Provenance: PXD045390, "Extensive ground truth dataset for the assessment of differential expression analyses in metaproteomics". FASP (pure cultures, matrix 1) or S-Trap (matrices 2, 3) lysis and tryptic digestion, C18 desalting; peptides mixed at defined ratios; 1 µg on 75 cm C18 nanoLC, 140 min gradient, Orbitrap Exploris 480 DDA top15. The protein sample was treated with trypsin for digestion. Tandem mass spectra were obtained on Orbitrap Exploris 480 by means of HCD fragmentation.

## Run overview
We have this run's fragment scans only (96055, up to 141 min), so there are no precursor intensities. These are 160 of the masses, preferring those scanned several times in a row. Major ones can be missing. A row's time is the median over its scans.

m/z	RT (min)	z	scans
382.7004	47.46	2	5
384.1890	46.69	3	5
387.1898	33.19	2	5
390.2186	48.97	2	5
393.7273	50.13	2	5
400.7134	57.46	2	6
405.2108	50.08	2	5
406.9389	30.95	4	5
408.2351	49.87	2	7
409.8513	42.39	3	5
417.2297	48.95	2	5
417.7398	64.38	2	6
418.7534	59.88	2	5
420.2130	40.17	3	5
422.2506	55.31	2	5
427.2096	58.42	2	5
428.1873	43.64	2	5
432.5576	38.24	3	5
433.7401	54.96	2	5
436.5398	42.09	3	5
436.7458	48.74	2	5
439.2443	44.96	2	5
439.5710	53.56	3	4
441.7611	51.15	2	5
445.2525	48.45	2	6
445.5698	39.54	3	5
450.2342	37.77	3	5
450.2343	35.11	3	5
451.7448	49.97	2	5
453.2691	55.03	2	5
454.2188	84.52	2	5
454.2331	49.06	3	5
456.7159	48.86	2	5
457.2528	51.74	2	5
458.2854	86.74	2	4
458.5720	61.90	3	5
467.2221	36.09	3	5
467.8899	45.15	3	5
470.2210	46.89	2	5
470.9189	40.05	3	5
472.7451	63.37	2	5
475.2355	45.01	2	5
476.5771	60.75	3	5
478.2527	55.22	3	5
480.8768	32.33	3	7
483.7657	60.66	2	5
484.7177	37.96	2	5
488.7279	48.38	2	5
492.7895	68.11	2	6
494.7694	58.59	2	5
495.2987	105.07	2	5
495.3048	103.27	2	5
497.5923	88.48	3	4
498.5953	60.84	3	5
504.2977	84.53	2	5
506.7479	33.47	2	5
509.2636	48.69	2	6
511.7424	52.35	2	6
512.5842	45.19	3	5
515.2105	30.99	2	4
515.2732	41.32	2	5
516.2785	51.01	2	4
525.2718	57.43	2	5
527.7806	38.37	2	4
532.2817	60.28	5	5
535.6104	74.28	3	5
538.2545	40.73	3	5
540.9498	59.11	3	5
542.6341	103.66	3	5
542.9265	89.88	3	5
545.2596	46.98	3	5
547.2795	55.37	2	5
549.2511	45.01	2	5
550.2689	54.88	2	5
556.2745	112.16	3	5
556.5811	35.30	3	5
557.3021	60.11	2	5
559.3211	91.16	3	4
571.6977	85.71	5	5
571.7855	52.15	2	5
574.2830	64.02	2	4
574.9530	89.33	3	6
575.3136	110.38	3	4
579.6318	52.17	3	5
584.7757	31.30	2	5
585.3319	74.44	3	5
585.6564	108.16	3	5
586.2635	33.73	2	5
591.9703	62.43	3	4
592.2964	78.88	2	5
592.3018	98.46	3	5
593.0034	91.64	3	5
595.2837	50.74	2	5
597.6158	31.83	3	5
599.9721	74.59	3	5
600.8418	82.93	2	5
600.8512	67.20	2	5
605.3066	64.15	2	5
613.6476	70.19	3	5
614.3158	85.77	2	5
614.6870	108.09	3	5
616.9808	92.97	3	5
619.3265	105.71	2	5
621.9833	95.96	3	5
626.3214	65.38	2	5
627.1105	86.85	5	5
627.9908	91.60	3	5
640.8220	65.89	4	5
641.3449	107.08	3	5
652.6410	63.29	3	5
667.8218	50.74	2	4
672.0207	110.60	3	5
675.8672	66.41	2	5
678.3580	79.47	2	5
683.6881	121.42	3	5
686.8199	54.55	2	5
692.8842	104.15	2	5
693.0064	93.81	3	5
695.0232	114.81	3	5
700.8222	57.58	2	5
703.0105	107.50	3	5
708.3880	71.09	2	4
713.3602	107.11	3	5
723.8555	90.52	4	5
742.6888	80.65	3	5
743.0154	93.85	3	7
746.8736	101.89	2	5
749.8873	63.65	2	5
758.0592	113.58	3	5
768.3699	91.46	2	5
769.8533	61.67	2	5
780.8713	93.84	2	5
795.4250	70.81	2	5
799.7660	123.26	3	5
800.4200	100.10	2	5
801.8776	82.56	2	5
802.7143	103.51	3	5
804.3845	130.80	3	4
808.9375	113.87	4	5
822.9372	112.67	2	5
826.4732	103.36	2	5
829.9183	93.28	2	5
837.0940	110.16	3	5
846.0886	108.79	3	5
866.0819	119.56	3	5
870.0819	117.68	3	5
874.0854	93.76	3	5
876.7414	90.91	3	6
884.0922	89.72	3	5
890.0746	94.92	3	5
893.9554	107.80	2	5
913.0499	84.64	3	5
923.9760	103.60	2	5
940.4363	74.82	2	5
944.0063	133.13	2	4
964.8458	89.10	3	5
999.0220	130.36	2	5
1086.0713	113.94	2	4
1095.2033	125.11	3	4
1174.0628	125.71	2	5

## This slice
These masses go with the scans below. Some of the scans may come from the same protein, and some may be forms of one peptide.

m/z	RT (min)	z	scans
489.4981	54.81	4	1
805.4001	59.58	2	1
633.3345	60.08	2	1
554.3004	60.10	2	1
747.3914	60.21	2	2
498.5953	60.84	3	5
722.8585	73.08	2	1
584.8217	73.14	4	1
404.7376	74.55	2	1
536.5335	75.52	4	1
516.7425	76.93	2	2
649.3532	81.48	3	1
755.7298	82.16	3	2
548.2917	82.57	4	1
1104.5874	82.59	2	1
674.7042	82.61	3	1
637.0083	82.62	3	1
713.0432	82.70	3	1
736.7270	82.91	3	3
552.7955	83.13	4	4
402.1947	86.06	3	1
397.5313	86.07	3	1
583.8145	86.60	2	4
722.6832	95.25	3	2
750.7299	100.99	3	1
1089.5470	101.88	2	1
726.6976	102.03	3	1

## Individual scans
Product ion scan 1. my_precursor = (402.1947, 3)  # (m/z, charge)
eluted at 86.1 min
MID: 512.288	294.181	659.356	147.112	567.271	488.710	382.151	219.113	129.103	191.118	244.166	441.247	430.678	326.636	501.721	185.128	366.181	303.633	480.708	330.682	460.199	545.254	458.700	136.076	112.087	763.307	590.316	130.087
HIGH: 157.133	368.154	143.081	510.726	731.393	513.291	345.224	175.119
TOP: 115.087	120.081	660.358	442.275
Possible identities:
- ALTYFEPGLR, carrying a calcium ion in place of two protons (+37.947 Da) at an undetermined site: 90%
Protein: Small ribosomal subunit protein uS9 (rpsI, Q1MIP3, Rhizobium johnstonii)
Fragment annotation: {"immonium F": 120.081, "y4": 442.275, "a2": 157.133, "y8(2+)": 510.726, "y3": 345.224, "y1": 175.119, "y9(2+)": 567.271, "y8-H2O(2+)": 501.721, "b2": 185.128, "y7(2+)": 460.199, "immonium Y": 136.076, "immonium R-NH3": 112.087}

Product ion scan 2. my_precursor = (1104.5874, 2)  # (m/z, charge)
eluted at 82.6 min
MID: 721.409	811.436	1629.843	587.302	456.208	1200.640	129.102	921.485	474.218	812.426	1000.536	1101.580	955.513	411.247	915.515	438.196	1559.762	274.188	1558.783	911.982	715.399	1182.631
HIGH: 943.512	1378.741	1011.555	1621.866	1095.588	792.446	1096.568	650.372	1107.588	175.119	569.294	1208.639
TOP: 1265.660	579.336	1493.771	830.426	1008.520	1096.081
Possible identities:
- ADLSSLKDLGTVSEAAAPAHVR: 99%
Protein: Small ribosomal subunit protein uS9 (rpsI, Q1MIP3, Rhizobium johnstonii)
Fragment annotation: {"y13": 1265.660, "y5": 579.336, "y15": 1493.771, "b8": 830.426, "y10": 1008.520, "prec-NH3(2+)": 1096.081, "b9": 943.512, "y14": 1378.741, "y20(2+)": 1011.555, "y16": 1621.866, "prec-H2O(2+)": 1095.588, "y8": 792.446, "y6": 650.372, "y11": 1107.588, "y1": 175.119, "b6-H2O": 569.294, "y12": 1208.639, "y7": 721.409, "y16(2+)": 811.436, "b17": 1629.843, "b6": 587.302, "b5-H2O": 456.208, "b12": 1200.640, "y9": 921.485, "b5": 474.218, "b10": 1000.536, "b11": 1101.580, "y3": 411.247, "a9": 915.515, "y2": 274.188, "b16": 1558.783, "b7": 715.399, "b12-H2O": 1182.631}

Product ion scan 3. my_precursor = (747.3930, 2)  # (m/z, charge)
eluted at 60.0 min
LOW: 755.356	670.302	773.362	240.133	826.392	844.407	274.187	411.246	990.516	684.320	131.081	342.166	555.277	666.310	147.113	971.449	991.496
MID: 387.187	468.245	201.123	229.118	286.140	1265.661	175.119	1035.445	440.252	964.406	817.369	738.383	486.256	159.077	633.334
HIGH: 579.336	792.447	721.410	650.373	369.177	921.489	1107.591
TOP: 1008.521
Relative to scan 2, the neutral mass is about 714.39 Da lighter. Recurring here: that scan's y5, y6, y7, y8, y9, y10, y11 and y13. Shifted by that mass: scan 2's b9 to 229.118 (b2 here), b10 to 286.140 (b3 here), b11 to 387.187 (b4 here), b12 to 486.256 (b5 here), b16 to 844.407 (b9 here).
Possible identities:
- DLGTVSEAAAPAHVR: 99%
Protein: Small ribosomal subunit protein uS9 (rpsI, Q1MIP3, Rhizobium johnstonii)
Fragment annotation: {"y10": 1008.521, "y5": 579.336, "y8": 792.447, "y7": 721.410, "y6": 650.373, "b4-H2O": 369.177, "y9": 921.489, "y11": 1107.591, "b4": 387.187, "b5-H2O": 468.245, "a2": 201.123, "b2": 229.118, "b3": 286.140, "y13": 1265.661, "y1": 175.119, "prec-H2O(2+)": 738.383, "b5": 486.256, "internal GT": 159.077, "y13(2+)": 633.334, "b8-H2O": 755.356, "b8": 773.362, "internal AAP": 240.133, "b9-H2O": 826.392, "b9": 844.407, "y2": 274.187, "y3": 411.246, "y10-H2O": 990.516, "b7-H2O": 684.320, "internal GT-CO": 131.081, "b6-H2O": 555.277, "y10-NH3": 991.496}

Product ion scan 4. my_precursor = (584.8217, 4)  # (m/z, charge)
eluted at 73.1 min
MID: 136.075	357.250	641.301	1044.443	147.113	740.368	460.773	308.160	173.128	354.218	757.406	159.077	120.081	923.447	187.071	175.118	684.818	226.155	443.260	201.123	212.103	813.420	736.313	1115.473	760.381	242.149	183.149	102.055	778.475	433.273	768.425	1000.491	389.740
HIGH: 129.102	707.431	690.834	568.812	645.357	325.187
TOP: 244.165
Possible identities:
- ADLSSLKDLGTVSEAAAPAHVRK: 90%
Protein: Small ribosomal subunit protein uS9 (rpsI, Q1MIP3, Rhizobium johnstonii)
Fragment annotation: {"y1-H2O": 129.102, "y6": 707.431, "y11(2+)": 568.812, "y1": 147.113, "y9(2+)": 460.773, "y6(2+)": 354.218, "a2": 159.077, "b2": 187.071, "immonium E": 102.055, "y7": 778.475, "y7(2+)": 389.740}

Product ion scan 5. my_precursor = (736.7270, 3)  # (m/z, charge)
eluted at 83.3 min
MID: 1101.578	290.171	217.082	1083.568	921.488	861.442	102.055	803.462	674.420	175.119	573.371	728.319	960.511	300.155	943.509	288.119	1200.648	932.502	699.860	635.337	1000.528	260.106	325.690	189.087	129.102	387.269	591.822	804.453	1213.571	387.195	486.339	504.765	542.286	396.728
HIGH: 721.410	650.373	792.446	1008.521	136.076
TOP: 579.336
Same neutral mass as scan 2, in a different charge state. The peaks in common include that scan's b12, y1, y5, y6, y7, y8, y9 and y10.
Possible identities:
- ADLSSLKDLGTVSEAAAPAHVR: 99%
Protein: Small ribosomal subunit protein uS9 (rpsI, Q1MIP3, Rhizobium johnstonii)
Fragment annotation: {"y5": 579.336, "y7": 721.410, "y6": 650.373, "y8": 792.446, "y10": 1008.521, "b11": 1101.578, "y5(2+)": 290.171, "b11-H2O": 1083.568, "y9": 921.488, "immonium E": 102.055, "y1": 175.119, "b3": 300.155, "b9": 943.509, "internal SEA": 288.119, "b12": 1200.648, "b14-H2O(2+)": 699.860, "b13-H2O(2+)": 635.337, "b10": 1000.528, "y6(2+)": 325.690, "b12-H2O(2+)": 591.822, "y10(2+)": 504.765, "b11-H2O(2+)": 542.286, "y8(2+)": 396.728}
Likely interfering peptide: SETSSNDDYDYEETSVVLR (3+, m/z 736.99): b2 217.082, y3 387.269, y4 486.339, y5 573.371, y6 674.420, y7 803.462, y8 932.502

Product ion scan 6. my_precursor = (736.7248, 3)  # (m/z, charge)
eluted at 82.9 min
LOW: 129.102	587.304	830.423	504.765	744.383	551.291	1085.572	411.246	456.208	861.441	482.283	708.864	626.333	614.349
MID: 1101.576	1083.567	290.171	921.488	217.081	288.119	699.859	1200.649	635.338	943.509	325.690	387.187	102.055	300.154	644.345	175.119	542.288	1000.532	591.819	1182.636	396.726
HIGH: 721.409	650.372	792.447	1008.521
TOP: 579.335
The same precursor as scan 5 and at about the same time. Shared peaks include scan 5's y6, y6(2+), y7, y8, y8(2+), y9, y10 and y10(2+).
Possible identities:
- ADLSSLKDLGTVSEAAAPAHVR: 99%
Protein: Small ribosomal subunit protein uS9 (rpsI, Q1MIP3, Rhizobium johnstonii)
Fragment annotation: {"y5": 579.335, "y7": 721.409, "y6": 650.372, "y8": 792.447, "y10": 1008.521, "b11": 1101.576, "b11-H2O": 1083.567, "y5(2+)": 290.171, "y9": 921.488, "internal SE": 217.081, "internal SEA": 288.119, "b14-H2O(2+)": 699.859, "b12": 1200.649, "b13-H2O(2+)": 635.338, "b9": 943.509, "y6(2+)": 325.690, "b4": 387.187, "immonium E": 102.055, "b3": 300.154, "b13(2+)": 644.345, "y1": 175.119, "b11-H2O(2+)": 542.288, "b10": 1000.532, "b12-H2O(2+)": 591.819, "b12-H2O": 1182.636, "y8(2+)": 396.726, "b6": 587.304, "b8": 830.423, "y10(2+)": 504.765, "b15(2+)": 744.383, "b11(2+)": 551.291, "y3": 411.246, "b5-H2O": 456.208, "y4": 482.283, "b14(2+)": 708.864}

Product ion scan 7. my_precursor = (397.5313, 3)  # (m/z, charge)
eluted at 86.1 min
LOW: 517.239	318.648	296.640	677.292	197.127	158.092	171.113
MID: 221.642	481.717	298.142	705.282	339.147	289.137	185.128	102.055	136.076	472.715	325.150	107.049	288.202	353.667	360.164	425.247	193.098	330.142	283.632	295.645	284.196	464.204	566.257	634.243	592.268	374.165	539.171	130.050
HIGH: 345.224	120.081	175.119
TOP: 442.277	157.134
Compared with scan 1, this peptide measures about 13.99 Da lighter. The peaks in common include that scan's b2, y1, y3 and y4.
Possible identities:
- ALTYFEPGLR with an aluminium ion in place of three protons (+23.958 Da) (unlocalised): 90%
Protein: Small ribosomal subunit protein uS9 (rpsI, Q1MIP3, Rhizobium johnstonii)
Fragment annotation: {"y4": 442.277, "a2": 157.134, "y3": 345.224, "immonium F": 120.081, "y1": 175.119, "y4(2+)": 221.642, "y5(2+)": 298.142, "y5-H2O(2+)": 289.137, "b2": 185.128, "immonium Y": 136.076, "y2": 288.202, "y4-NH3": 425.247, "y1-NH3": 158.092, "internal GL": 171.113}

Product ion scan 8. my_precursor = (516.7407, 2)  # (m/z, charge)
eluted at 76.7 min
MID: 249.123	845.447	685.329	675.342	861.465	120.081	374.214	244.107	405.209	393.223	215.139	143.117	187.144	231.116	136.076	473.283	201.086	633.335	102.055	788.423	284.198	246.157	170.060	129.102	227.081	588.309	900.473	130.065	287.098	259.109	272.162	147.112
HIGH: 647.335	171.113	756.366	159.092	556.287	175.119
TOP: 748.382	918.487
Possible identities:
- EFAEYFAR: 99%
Protein: Small ribosomal subunit protein uS9 (rpsI, Q1MIP3, Rhizobium johnstonii)
Fragment annotation: {"y6": 756.366, "y4": 556.287, "y1": 175.119, "a2": 249.123, "y5": 685.329, "immonium F": 120.081, "y3": 393.223, "immonium Y": 136.076, "a1": 102.055, "y2": 246.157, "b2-H2O": 259.109}

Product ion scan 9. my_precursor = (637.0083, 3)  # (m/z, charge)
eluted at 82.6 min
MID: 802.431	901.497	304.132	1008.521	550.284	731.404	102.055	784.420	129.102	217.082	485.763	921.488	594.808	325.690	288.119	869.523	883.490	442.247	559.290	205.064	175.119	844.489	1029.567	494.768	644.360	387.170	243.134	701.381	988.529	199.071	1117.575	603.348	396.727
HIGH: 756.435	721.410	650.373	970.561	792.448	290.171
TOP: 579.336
Relative to scan 6, the neutral mass is about 299.15 Da lighter. Recurring here: scan 6's y5(2+), y6, y6(2+), y7, y8, y8(2+), y9 and y10. Shifted by that mass, divided by the ion's charge: that scan's b9 to 644.360 (b6 here), b10 to 701.381 (b7 here), b11 to 802.431 (b8 here), b12 to 901.497 (b9 here), b13(2+) to 494.768 (b10(2+) here).
Possible identities:
- SSLKDLGTVSEAAAPAHVR: 99%
Protein: Small ribosomal subunit protein uS9 (rpsI, Q1MIP3, Rhizobium johnstonii)
Fragment annotation: {"y5": 579.336, "y7": 721.410, "y6": 650.373, "y8": 792.448, "y5(2+)": 290.171, "b8": 802.431, "b9": 901.497, "y10": 1008.521, "b11-H2O(2+)": 550.284, "immonium E": 102.055, "b8-H2O": 784.420, "internal SE": 217.082, "b10-H2O(2+)": 485.763, "y9": 921.488, "b12(2+)": 594.808, "y6(2+)": 325.690, "internal SEA": 288.119, "b9-H2O": 883.490, "b9-H2O(2+)": 442.247, "b11(2+)": 559.290, "y1": 175.119, "b10(2+)": 494.768, "b6": 644.360, "b7": 701.381, "b10": 988.529, "internal SE-H2O": 199.071, "b11": 1117.575, "y8(2+)": 396.727}

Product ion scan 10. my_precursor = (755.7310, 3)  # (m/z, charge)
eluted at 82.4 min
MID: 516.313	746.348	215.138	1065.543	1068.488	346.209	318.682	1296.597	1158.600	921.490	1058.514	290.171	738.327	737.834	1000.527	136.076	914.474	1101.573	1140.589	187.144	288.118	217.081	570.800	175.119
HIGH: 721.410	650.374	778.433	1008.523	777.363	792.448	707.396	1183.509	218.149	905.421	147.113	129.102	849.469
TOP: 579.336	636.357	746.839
Possible identities:
- ADLSSLK[Carbamidomethyl]DLGTVSEAAAPAHVR: 30%
- other: 70%
Protein: Small ribosomal subunit protein uS9 (rpsI, Q1MIP3, Rhizobium johnstonii), if the peptide is right
Fragment annotation: {"y5": 579.336, "y7": 721.410, "y6": 650.374, "y10": 1008.523, "y8": 792.448, "b11": 1158.600, "y9": 921.490, "y5(2+)": 290.171, "b9": 1000.527, "b11-H2O": 1140.589, "internal SEA": 288.118, "b11-H2O(2+)": 570.800, "y1": 175.119}

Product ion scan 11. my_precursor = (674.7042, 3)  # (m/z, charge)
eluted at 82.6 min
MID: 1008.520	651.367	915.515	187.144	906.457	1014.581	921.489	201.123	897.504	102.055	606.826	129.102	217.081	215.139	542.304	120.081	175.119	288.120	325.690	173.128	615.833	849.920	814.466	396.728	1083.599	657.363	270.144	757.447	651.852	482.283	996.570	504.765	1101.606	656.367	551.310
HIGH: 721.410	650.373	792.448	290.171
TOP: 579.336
Relative to scan 9, this peptide measures about 113.09 Da heavier. Shared peaks include that scan's y5(2+), y6, y6(2+), y7, y8, y8(2+), y9 and y10. Shifted by that mass: that scan's b6 to 757.447 (b7 here), b7 to 814.466 (b8 here), b8 to 915.515 (b9 here), b9 to 1014.581 (b10 here), b10 to 1101.606 (b11 here).
Possible identities:
- LSSLKDLGTVSEAAAPAHVR: 99%
Protein: Small ribosomal subunit protein uS9 (rpsI, Q1MIP3, Rhizobium johnstonii)
Fragment annotation: {"y5": 579.336, "y7": 721.410, "y6": 650.373, "y8": 792.448, "y5(2+)": 290.171, "y10": 1008.520, "b9": 915.515, "b10": 1014.581, "y9": 921.489, "b2": 201.123, "b9-H2O": 897.504, "immonium E": 102.055, "b12-H2O(2+)": 606.826, "internal SE": 217.081, "b11-H2O(2+)": 542.304, "y1": 175.119, "internal SEA": 288.120, "y6(2+)": 325.690, "a2": 173.128, "b12(2+)": 615.833, "b8": 814.466, "y8(2+)": 396.728, "b11-H2O": 1083.599, "b3-H2O": 270.144, "b7": 757.447, "y4": 482.283, "b10-H2O": 996.570, "y10(2+)": 504.765, "b11": 1101.606, "b11(2+)": 551.310}

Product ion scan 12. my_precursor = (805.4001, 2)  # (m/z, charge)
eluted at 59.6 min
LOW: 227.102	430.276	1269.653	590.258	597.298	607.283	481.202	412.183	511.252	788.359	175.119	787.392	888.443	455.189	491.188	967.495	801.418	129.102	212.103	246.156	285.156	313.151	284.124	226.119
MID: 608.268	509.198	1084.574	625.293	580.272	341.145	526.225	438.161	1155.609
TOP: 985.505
Possible identities:
- GGPENAVPSGQADAIAR: 99%
Protein: Esterase/hydrolase (RL4047, Q1MBZ5, Rhizobium johnstonii)
Fragment annotation: {"y10": 985.505, "b7-NH3": 608.268, "b6-NH3": 509.198, "y11": 1084.574, "b7": 625.293, "b4": 341.145, "b6": 526.225, "b5-NH3": 438.161, "y12": 1155.609, "internal PE": 227.102, "y4": 430.276, "y13": 1269.653, "a7": 597.298, "b7-H2O": 607.283, "internal PENA": 412.183, "internal PENAV": 511.252, "y1": 175.119, "b5": 455.189, "y10-H2O": 967.495, "y8": 801.418, "b3": 212.103, "y2": 246.156, "internal NAV": 285.156, "a4": 313.151, "internal GPE": 284.124}

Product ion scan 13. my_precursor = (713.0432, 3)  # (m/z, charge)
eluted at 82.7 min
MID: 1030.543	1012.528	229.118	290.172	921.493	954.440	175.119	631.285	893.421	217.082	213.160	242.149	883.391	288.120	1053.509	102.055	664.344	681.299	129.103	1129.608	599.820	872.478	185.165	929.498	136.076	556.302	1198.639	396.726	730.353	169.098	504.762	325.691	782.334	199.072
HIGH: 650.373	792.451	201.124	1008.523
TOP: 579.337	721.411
Relative to scan 6, the neutral mass is about 71.04 Da lighter. Recurring here: scan 6's y6, y6(2+), y7, y8, y8(2+), y9, y10 and y10(2+). Moved by the same mass: that scan's b9 to 872.478 (b8 here), b10 to 929.498 (b9 here), b11 to 1030.543 (b10 here), b12 to 1129.608 (b11 here).
Possible identities:
- DLSSLKDLGTVSEAAAPAHVR: 99%
Protein: Small ribosomal subunit protein uS9 (rpsI, Q1MIP3, Rhizobium johnstonii)
Fragment annotation: {"y5": 579.337, "y7": 721.411, "y6": 650.373, "y8": 792.451, "a2": 201.124, "y10": 1008.523, "b10": 1030.543, "b10-H2O": 1012.528, "b2": 229.118, "y5(2+)": 290.172, "y9": 921.493, "y1": 175.119, "internal SE": 217.082, "internal SEA": 288.120, "immonium E": 102.055, "b13-H2O(2+)": 664.344, "b11": 1129.608, "b12-H2O(2+)": 599.820, "b8": 872.478, "b9": 929.498, "b11-H2O(2+)": 556.302, "b12-H2O": 1198.639, "y8(2+)": 396.726, "internal AP": 169.098, "y10(2+)": 504.762, "y6(2+)": 325.691, "internal SE-H2O": 199.072}

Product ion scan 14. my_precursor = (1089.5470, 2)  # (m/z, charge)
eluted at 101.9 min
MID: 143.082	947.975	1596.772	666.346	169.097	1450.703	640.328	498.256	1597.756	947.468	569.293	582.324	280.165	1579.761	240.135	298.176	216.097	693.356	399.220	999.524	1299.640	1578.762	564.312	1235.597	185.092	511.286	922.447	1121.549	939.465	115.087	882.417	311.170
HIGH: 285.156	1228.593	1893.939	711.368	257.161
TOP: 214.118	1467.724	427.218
Possible identities:
- AAAAPSLEPAAPHVFSDAQNTL: 90%
Protein: Esterase/hydrolase (RL4047, Q1MBZ5, Rhizobium johnstonii)
Fragment annotation: {"b3": 214.118, "y14": 1467.724, "internal PSLE": 427.218, "b4": 285.156, "y11": 1228.593, "y18": 1893.939, "b8": 711.368, "a4": 257.161, "b2": 143.082, "y18(2+)+i": 947.975, "y15": 1596.772, "internal AP": 169.097, "y14-NH3": 1450.703, "y18(2+)": 947.468, "b7": 582.324, "internal PSL-H2O": 280.165, "y15-H2O+i": 1579.761, "internal AAP": 240.135, "internal PSL": 298.176, "internal NT": 216.097, "b8-H2O": 693.356, "y12": 1299.640, "y15-H2O": 1578.762, "b7-H2O": 564.312, "internal PS": 185.092, "a2": 115.087, "internal AAAP": 311.170}

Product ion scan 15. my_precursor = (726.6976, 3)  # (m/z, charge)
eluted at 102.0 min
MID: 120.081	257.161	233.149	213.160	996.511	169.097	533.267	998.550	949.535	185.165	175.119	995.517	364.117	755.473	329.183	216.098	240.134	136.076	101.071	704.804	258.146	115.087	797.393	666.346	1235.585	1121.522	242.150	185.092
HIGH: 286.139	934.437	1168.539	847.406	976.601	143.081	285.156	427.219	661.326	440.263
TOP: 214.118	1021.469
The same neutral mass as scan 14, at another charge and at about the same time. Recurring here: scan 14's b2, b3 and b4.
Possible identities:
- AAAAPSLEPAAPHVFSDAQNTL: 60%
- other: 40%
Protein: Esterase/hydrolase (RL4047, Q1MBZ5, Rhizobium johnstonii), if the peptide is right
Fragment annotation: {"b3": 214.118, "b2": 143.081, "b4": 285.156, "internal PSLE": 427.219, "immonium F": 120.081, "a4": 257.161, "y2": 233.149, "y3-H2O": 329.183, "internal AAP": 240.134, "immonium Q": 101.071, "a2": 115.087}

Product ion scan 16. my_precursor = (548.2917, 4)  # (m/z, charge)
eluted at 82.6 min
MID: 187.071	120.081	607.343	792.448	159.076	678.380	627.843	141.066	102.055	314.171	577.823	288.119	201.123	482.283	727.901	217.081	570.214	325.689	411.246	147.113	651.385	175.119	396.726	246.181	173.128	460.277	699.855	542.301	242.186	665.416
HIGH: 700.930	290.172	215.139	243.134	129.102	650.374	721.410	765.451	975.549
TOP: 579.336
Possible identities:
- ADLSSLKD[Dehydrated]LGTVSEAAAPAHVR: 10%
- ADLSSLKDLGT[Dehydrated]VSEAAAPAHVR: 10%
- ADLS[Dehydrated]SLKDLGTVSEAAAPAHVR: 5%
- ADLSS[Dehydrated]LKDLGTVSEAAAPAHVR: 5%
- other: 70%
The fragments leave the site open.
Protein: Small ribosomal subunit protein uS9 (rpsI, Q1MIP3, Rhizobium johnstonii), if the peptide is right
Fragment annotation, assuming the first: {"y5": 579.336, "y5(2+)": 290.172, "y6": 650.374, "y7": 721.410, "b2": 187.071, "y8": 792.448, "a2": 159.076, "immonium E": 102.055, "internal SEA": 288.119, "internal LS": 201.123, "y4": 482.283, "internal SE": 217.081, "y6(2+)": 325.689, "y3": 411.246, "y1": 175.119, "y8(2+)": 396.726, "internal LS-CO": 173.128, "b14(2+)": 699.855, "internal LK": 242.186}

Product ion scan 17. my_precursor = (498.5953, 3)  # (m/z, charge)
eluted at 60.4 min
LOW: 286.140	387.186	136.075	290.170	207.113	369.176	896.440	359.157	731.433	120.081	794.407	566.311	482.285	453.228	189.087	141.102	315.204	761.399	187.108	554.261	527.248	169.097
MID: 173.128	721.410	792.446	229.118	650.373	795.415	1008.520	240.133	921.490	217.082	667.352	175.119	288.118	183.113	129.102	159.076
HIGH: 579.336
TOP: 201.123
Same neutral mass as scan 3, in a different charge state and at about the same time. The peaks in common include scan 3's b4, y1, y5, y6, y7, y8, y9 and y10.
Possible identities:
- DLGTVSEAAAPAHVR: 99%
Protein: Small ribosomal subunit protein uS9 (rpsI, Q1MIP3, Rhizobium johnstonii)
Fragment annotation: {"a2": 201.123, "y5": 579.336, "y7": 721.410, "y8": 792.446, "b2": 229.118, "y6": 650.373, "y10": 1008.520, "internal AAP": 240.133, "y9": 921.490, "internal SE": 217.082, "y1": 175.119, "internal SEA": 288.118, "internal GT": 159.076, "b3": 286.140, "b4": 387.186, "y5(2+)": 290.170, "b4-H2O": 369.176, "internal SEAA": 359.157, "y4": 482.285, "internal SE-CO": 189.087, "internal AP-CO": 141.102, "internal VS": 187.108, "internal AP": 169.097}

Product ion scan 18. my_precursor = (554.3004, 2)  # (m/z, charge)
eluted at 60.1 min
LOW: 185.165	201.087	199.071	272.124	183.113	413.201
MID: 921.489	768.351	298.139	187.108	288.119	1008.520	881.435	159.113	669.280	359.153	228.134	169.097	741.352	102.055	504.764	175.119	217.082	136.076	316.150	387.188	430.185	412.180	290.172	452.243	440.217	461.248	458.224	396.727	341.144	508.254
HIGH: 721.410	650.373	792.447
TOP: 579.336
Against scan 17, the neutral mass is about 386.18 Da lighter. Recurring here: that scan's y1, y5, y5(2+), y6, y7, y8, y9 and y10.
Possible identities:
- VSEAAAPAHVR: 99%
Protein: Small ribosomal subunit protein uS9 (rpsI, Q1MIP3, Rhizobium johnstonii)
Fragment annotation: {"y5": 579.336, "y7": 721.410, "y6": 650.373, "y8": 792.447, "y9": 921.489, "b3-H2O": 298.139, "b2": 187.108, "internal SEA": 288.119, "y10": 1008.520, "a2": 159.113, "internal SEAA": 359.153, "b2-H2O": 169.097, "immonium E": 102.055, "y10(2+)": 504.764, "y1": 175.119, "internal SE": 217.082, "b3": 316.150, "b4": 387.188, "y5(2+)": 290.172, "y9-H2O(2+)": 452.243, "b5-H2O": 440.217, "y9(2+)": 461.248, "b5": 458.224, "y8(2+)": 396.727, "internal EA": 201.087, "internal SE-H2O": 199.071, "internal EAA": 272.124}

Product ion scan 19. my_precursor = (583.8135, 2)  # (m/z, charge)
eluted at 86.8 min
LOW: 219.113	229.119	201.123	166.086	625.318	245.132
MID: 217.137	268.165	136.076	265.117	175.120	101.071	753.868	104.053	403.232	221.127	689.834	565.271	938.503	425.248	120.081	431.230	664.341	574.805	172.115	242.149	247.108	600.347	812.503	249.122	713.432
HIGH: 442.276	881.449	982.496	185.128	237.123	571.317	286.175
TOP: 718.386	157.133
Relative to scan 7, this peptide measures about 23.96 Da lighter. Shared peaks include scan 7's b2, y1 and y4.
Possible identities:
- ALTYFEPGLR: 99%
Protein: Small ribosomal subunit protein uS9 (rpsI, Q1MIP3, Rhizobium johnstonii)
Fragment annotation: {"y6": 718.386, "a2": 157.133, "y4": 442.276, "y7": 881.449, "y8": 982.496, "b2": 185.128, "internal TY-CO": 237.123, "y5": 571.317, "b3": 286.175, "b3-H2O": 268.165, "immonium Y": 136.076, "internal TY": 265.117, "y1": 175.120, "y4-NH3": 425.248, "immonium F": 120.081, "b4-H2O": 431.230, "prec-H2O(2+)": 574.805, "internal TY-H2O": 247.108}

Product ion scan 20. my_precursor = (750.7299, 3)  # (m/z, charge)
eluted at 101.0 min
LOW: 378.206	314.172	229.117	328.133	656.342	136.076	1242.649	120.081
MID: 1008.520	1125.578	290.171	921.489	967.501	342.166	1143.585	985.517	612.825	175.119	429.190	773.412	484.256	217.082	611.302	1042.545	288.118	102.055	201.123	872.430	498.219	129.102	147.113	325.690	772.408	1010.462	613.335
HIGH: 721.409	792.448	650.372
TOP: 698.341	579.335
Compared with scan 2, the neutral mass is about 42.01 Da heavier. The peaks in common include scan 2's y1, y5, y6, y7, y8, y9 and y10. Moved by the same mass: that scan's b8 to 872.430, b9 to 985.517, b10 to 1042.545, b11 to 1143.585, b12 to 1242.649.
Possible identities:
- [Acetyl]-ADLSSLKDLGTVSEAAAPAHVR: 99%
Protein: Small ribosomal subunit protein uS9 (rpsI, Q1MIP3, Rhizobium johnstonii)
Fragment annotation: {"y5": 579.335, "y7": 721.409, "y8": 792.448, "y6": 650.372, "y10": 1008.520, "b11-H2O": 1125.578, "y5(2+)": 290.171, "y9": 921.489, "b9-H2O": 967.501, "b3": 342.166, "b11": 1143.585, "b9": 985.517, "b12-H2O(2+)": 612.825, "y1": 175.119, "b9-H2O(2+)": 484.256, "internal SE": 217.082, "b6-H2O": 611.302, "b10": 1042.545, "internal SEA": 288.118, "immonium E": 102.055, "internal LS": 201.123, "b8": 872.430, "b5-H2O": 498.219, "y6(2+)": 325.690, "a3": 314.172, "internal DL": 229.117, "b13-H2O(2+)": 656.342, "b12": 1242.649}

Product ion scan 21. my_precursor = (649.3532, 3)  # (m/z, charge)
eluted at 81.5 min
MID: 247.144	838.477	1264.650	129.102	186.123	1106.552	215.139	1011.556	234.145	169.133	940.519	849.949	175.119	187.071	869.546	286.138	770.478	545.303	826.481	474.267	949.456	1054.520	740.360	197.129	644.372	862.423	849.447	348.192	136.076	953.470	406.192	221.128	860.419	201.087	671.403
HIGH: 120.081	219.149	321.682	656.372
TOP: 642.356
Possible identities: unassigned
A peptide near this m/z would explain some peaks: VFTFGKPAEEPVPAAVER (3+, m/z 648.68): y1 175.119, b2 247.144, b3 348.192, y4 474.267, y5 545.303, y6 642.356, y8 838.477, b10 1106.552, y12 1264.650

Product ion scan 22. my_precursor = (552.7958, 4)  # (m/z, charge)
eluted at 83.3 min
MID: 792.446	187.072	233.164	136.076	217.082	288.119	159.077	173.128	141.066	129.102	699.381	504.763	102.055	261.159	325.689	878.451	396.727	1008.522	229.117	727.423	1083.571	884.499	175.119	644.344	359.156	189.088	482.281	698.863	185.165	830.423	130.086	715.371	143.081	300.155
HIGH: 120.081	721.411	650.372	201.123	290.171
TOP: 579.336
The same neutral mass as scan 6, at another charge and at about the same time. Recurring here: that scan's y5(2+), y6, y6(2+), y7, y8, y8(2+), y10 and y10(2+).
Possible identities:
- ADLSSLKDLGTVSEAAAPAHVR: 99%
Protein: Small ribosomal subunit protein uS9 (rpsI, Q1MIP3, Rhizobium johnstonii)
Fragment annotation: {"y5": 579.336, "y7": 721.411, "y6": 650.372, "internal LS": 201.123, "y5(2+)": 290.171, "y8": 792.446, "b2": 187.072, "internal SE": 217.082, "internal SEA": 288.119, "a2": 159.077, "internal LS-CO": 173.128, "y10(2+)": 504.763, "immonium E": 102.055, "y6(2+)": 325.689, "y8(2+)": 396.727, "y10": 1008.522, "internal DL": 229.117, "b11-H2O": 1083.571, "y1": 175.119, "b13(2+)": 644.344, "internal SEAA": 359.156, "internal SE-CO": 189.088, "y4": 482.281, "b8": 830.423, "internal AA": 143.081, "b3": 300.155}

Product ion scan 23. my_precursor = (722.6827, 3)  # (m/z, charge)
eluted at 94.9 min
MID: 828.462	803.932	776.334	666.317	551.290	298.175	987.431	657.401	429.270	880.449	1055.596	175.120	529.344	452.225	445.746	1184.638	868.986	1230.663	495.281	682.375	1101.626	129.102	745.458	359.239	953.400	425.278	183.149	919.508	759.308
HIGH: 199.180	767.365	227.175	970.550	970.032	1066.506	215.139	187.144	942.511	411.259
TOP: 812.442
Possible identities:
- QFEHAYPNIGELTDVGGYR: 99%
Protein: Esterase/hydrolase (RL4047, Q1MBZ5, Rhizobium johnstonii)
Fragment annotation: {"y7": 767.365, "y10": 1066.506, "b6": 776.334, "y6": 666.317, "y5": 551.290, "b8": 987.431, "y8": 880.449, "y1": 175.120, "y4": 452.225, "b6-NH3": 759.308}
Likely interfering peptide: ILTTLPVDKEINGNGAGIAIR (3+, m/z 722.41): b2 227.175, y3 359.239, b4 429.270, y5 529.344, y7 657.401, y9 828.462, y10 942.511, y11 1055.596, y12 1184.638

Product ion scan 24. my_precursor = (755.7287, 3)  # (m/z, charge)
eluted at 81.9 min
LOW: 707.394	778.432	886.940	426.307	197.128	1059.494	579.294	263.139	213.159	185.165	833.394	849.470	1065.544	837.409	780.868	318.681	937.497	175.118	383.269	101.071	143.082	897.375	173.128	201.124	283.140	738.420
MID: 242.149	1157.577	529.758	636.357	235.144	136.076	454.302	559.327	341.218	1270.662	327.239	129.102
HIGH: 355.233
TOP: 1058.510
Possible identities:
- ADLSSLKDLGTVSEAAAPAH[Carbamidomethyl]VR: 35%
- other: 65%
Protein: Small ribosomal subunit protein uS9 (rpsI, Q1MIP3, Rhizobium johnstonii), if the peptide is right
Fragment annotation: {"y5": 636.357, "b13-NH3": 1270.662, "y6": 707.394, "y7": 778.432, "y8": 849.470, "y10": 1065.544, "y5(2+)": 318.681, "y1": 175.118}

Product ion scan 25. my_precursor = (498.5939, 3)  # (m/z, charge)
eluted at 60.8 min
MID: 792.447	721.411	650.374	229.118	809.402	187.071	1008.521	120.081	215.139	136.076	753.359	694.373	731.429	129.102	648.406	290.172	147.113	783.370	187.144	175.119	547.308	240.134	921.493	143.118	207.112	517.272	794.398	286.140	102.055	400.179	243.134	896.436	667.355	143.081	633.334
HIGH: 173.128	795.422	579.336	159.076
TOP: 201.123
The same precursor as scan 17 and at about the same time. The peaks in common include scan 17's y1, y5, y5(2+), y6, y7, y8, y9 and y10.
Possible identities:
- DLGTVSEAAAPAHVR: 99%
Protein: Small ribosomal subunit protein uS9 (rpsI, Q1MIP3, Rhizobium johnstonii)
Fragment annotation: {"a2": 201.123, "y5": 579.336, "internal GT": 159.076, "y8": 792.447, "y7": 721.411, "y6": 650.374, "b2": 229.118, "y10": 1008.521, "y5(2+)": 290.172, "y1": 175.119, "internal AAP": 240.134, "y9": 921.493, "b3": 286.140, "immonium E": 102.055, "internal AA": 143.081, "y13(2+)": 633.334}

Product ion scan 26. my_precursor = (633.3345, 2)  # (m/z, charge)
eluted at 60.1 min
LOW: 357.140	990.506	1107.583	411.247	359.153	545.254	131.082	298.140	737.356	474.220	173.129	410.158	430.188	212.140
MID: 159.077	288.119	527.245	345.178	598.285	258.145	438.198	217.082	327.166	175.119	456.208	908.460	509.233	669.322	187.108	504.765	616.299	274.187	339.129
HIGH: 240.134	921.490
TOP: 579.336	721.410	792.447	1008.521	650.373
Against scan 18, this peptide measures about 158.07 Da heavier. Shared peaks include that scan's y1, y5, y6, y7, y8, y9, y10 and y10(2+). Shifted by that mass: scan 18's b2 to 345.178 (b4 here), b3 to 474.220 (b5 here), b4 to 545.254 (b6 here), b5 to 616.299 (b7 here).
Possible identities:
- GTVSEAAAPAHVR: 99%
Protein: Small ribosomal subunit protein uS9 (rpsI, Q1MIP3, Rhizobium johnstonii)
Fragment annotation: {"y5": 579.336, "y7": 721.410, "y8": 792.447, "y10": 1008.521, "y6": 650.373, "b3-H2O": 240.134, "y9": 921.490, "b2": 159.077, "internal SEA": 288.119, "b6-H2O": 527.245, "b4": 345.178, "b7-H2O": 598.285, "b3": 258.145, "internal SE": 217.082, "b4-H2O": 327.166, "y1": 175.119, "b5-H2O": 456.208, "b8-H2O": 669.322, "internal VS": 187.108, "y10(2+)": 504.765, "b7": 616.299, "y2": 274.187, "y10-H2O": 990.506, "y11": 1107.583, "y3": 411.247, "internal SEAA": 359.153, "b6": 545.254, "a2": 131.082, "b5": 474.220}

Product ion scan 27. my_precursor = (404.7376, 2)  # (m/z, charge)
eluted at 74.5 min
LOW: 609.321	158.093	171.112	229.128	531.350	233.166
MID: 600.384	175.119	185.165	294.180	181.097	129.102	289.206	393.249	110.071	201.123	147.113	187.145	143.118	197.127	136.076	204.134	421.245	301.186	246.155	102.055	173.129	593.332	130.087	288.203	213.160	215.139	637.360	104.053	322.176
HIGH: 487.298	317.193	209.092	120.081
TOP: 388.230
Possible identities:
- [Gln->pyro-Glu]-QPIVAAAR: 99%
Protein: Small ribosomal subunit protein uS9 (rpsI, Q1MIP3, Rhizobium johnstonii)
Fragment annotation: {"y4": 388.230, "y5": 487.298, "y3": 317.193, "b2": 209.092, "y6": 600.384, "y1": 175.119, "internal IV-CO": 185.165, "a3": 294.180, "a2": 181.097, "a4": 393.249, "internal VA-CO": 143.118, "b4": 421.245, "y2": 246.155, "internal IV": 213.160, "b3": 322.176, "y1-NH3": 158.093, "internal VA": 171.112, "y2-NH3": 229.128}

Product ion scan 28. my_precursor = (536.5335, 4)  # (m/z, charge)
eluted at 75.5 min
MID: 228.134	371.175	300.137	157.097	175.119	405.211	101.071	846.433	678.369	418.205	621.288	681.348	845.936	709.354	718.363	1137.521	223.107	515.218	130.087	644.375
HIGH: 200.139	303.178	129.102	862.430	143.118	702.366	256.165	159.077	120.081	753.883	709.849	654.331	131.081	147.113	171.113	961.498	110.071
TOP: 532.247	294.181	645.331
Possible identities:
- TGPSLVLRPSAFHNNAADFK picked at isotope +1: 60%
- other: 40%
Protein: Esterase/hydrolase (RL4047, Q1MBZ5, Rhizobium johnstonii), if the peptide is right
Fragment annotation: {"y9(2+)": 532.247, "y2": 294.181, "y1-H2O": 129.102, "b2": 159.077, "immonium F": 120.081, "a2": 131.081, "y1": 147.113, "immonium H": 110.071, "a3": 228.134, "y1-NH3": 130.087}

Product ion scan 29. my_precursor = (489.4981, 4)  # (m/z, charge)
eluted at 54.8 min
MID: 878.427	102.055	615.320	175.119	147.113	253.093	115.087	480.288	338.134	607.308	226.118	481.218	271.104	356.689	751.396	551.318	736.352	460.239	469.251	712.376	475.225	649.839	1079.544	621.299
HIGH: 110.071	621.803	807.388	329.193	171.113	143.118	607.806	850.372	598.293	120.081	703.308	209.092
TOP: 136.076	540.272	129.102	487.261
Possible identities: unassigned
A peptide near this m/z would explain some peaks: HDQFLRPANYPQGTPGR (4+, m/z 489.25): y1 175.119, b2 253.093, y3 329.193, y5 487.261, y6 615.320, y7 712.376, b9 1079.544

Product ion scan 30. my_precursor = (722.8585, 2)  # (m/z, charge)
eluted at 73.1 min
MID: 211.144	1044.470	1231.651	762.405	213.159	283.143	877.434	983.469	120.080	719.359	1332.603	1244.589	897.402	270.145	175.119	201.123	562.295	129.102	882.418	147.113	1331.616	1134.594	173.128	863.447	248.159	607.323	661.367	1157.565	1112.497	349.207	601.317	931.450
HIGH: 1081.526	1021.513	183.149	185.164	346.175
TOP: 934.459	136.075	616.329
Possible identities:
- ISYFGDTVNTTAR: 99%
Protein: Transmembrane adenylate cyclase (cyaA1, Q1MIW3, Rhizobium johnstonii)
Fragment annotation: {"y9": 934.459, "immonium Y": 136.075, "y10": 1081.526, "b3-H2O": 346.175, "y7": 762.405, "y8": 877.434, "immonium F": 120.080, "y11": 1244.589, "y1": 175.119, "b2": 201.123, "y5": 562.295, "y12": 1331.616, "a2": 173.128, "y6": 661.367}
Likely interfering peptide: VLPLSANETAVTTK (2+, m/z 722.40): y1 147.113, b2 213.159, y2 248.159, y3 349.207, y8 863.447, y10 1021.513, y11 1134.594, y12 1231.651

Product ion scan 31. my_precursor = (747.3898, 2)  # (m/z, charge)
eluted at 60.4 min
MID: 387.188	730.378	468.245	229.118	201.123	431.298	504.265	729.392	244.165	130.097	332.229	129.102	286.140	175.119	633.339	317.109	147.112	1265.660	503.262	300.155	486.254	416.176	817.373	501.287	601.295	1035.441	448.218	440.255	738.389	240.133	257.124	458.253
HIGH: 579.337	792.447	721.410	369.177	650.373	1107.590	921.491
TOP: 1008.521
The same neutral mass as scan 17, in a different charge state and at about the same time. Shared peaks include that scan's b4, y1, y5, y6, y7, y8, y9 and y10.
Possible identities:
- DLGTVSEAAAPAHVR: 99%
Protein: Small ribosomal subunit protein uS9 (rpsI, Q1MIP3, Rhizobium johnstonii)
Fragment annotation: {"y10": 1008.521, "y5": 579.337, "y8": 792.447, "y7": 721.410, "b4-H2O": 369.177, "y6": 650.373, "y11": 1107.590, "y9": 921.491, "b4": 387.188, "b5-H2O": 468.245, "b2": 229.118, "a2": 201.123, "b3": 286.140, "y1": 175.119, "y13(2+)": 633.339, "y13": 1265.660, "b5": 486.254, "prec-H2O(2+)": 738.389, "internal AAP": 240.133}

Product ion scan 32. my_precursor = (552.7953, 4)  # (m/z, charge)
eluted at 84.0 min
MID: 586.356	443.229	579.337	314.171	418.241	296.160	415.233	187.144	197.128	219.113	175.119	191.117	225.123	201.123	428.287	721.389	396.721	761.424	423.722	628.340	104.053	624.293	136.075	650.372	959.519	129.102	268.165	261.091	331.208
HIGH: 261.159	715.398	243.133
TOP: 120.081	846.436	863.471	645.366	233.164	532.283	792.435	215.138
The same neutral mass as scan 6, at another charge. The peaks in common include that scan's y1, y5, y6, y8 and y8(2+).
Possible identities:
- ADLSSLKDLGTVSEAAAPAHVR: 60%
- other: 40%
Protein: Small ribosomal subunit protein uS9 (rpsI, Q1MIP3, Rhizobium johnstonii), if the peptide is right
Fragment annotation: {"y8": 792.435, "b7": 715.398, "y5": 579.337, "y1": 175.119, "y8(2+)": 396.721, "y6": 650.372}
Likely interfering peptide: ELAFLNSGVR (2+, m/z 553.30): b2 243.133, b3 314.171, y3 331.208, y4 418.241, y5 532.283, y6 645.366, y8 863.471

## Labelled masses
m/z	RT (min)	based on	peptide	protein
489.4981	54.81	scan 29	not assigned	-
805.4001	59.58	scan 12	GGPENAVPSGQADAIAR	Esterase/hydrolase (Q1MBZ5)
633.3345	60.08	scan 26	GTVSEAAAPAHVR	rpsI
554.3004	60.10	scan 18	VSEAAAPAHVR	rpsI
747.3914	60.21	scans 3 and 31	DLGTVSEAAAPAHVR	rpsI
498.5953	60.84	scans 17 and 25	DLGTVSEAAAPAHVR	rpsI
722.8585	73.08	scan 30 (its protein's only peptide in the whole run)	ISYFGDTVNTTAR	cyaA1 (rests on one peptide)
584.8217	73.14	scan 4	ADLSSLKDLGTVSEAAAPAHVRK	rpsI
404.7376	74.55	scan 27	[Gln->pyro-Glu]-QPIVAAAR	rpsI
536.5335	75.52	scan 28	TGPSLVLRPSAFHNNAADFK picked at isotope +1 (uncertain)	Esterase/hydrolase (Q1MBZ5), if the peptide is right
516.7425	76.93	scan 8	EFAEYFAR	rpsI
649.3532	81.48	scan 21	not assigned	-
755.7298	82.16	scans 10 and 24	ADLSSLKDLGTVSEAAAPAH[Carbamidomethyl]VR (only a guess)	rpsI, if the peptide is right
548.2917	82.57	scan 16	ADLSSLKD[Dehydrated]LGTVSEAAAPAHVR (only a guess)	rpsI, if the peptide is right
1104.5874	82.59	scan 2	ADLSSLKDLGTVSEAAAPAHVR	rpsI
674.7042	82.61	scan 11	LSSLKDLGTVSEAAAPAHVR	rpsI
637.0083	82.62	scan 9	SSLKDLGTVSEAAAPAHVR	rpsI
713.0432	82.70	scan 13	DLSSLKDLGTVSEAAAPAHVR	rpsI
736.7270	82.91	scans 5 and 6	ADLSSLKDLGTVSEAAAPAHVR	rpsI
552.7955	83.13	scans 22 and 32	ADLSSLKDLGTVSEAAAPAHVR	rpsI
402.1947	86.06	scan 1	ALTYFEPGLR plus a calcium ion in place of two protons (+37.947 Da), site not determined	rpsI
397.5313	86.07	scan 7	ALTYFEPGLR with an aluminium ion in place of three protons (+23.958 Da); the site is not settled	rpsI
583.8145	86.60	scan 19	ALTYFEPGLR	rpsI
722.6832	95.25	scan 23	QFEHAYPNIGELTDVGGYR	Esterase/hydrolase (Q1MBZ5)
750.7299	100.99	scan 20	[Acetyl]-ADLSSLKDLGTVSEAAAPAHVR	rpsI
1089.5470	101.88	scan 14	AAAAPSLEPAAPHVFSDAQNTL	Esterase/hydrolase (Q1MBZ5)
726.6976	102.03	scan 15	AAAAPSLEPAAPHVFSDAQNTL (uncertain)	Esterase/hydrolase (Q1MBZ5), if the peptide is right

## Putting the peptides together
- Scans 1, 2, 3, 4, 5, 6, 7, 8, 9, 11, 13, 17, 18, 19, 20, 22, 25, 26, 27 and 31: 11 peptides of Small ribosomal subunit protein uS9 (rpsI, Q1MIP3, Rhizobium johnstonii). These scans cover residues 2-24, 59-66, 75-82 and 111-120 of its 155 residues. Scans 10, 16, 24 and 32 may belong here too.
- Scans 12, 14 and 23: 3 peptides of Esterase/hydrolase (RL4047, Q1MBZ5, Rhizobium johnstonii). These scans cover residues 53-71, 129-145 and 365-386 of its 386 residues. Scans 15 and 28 may belong here too.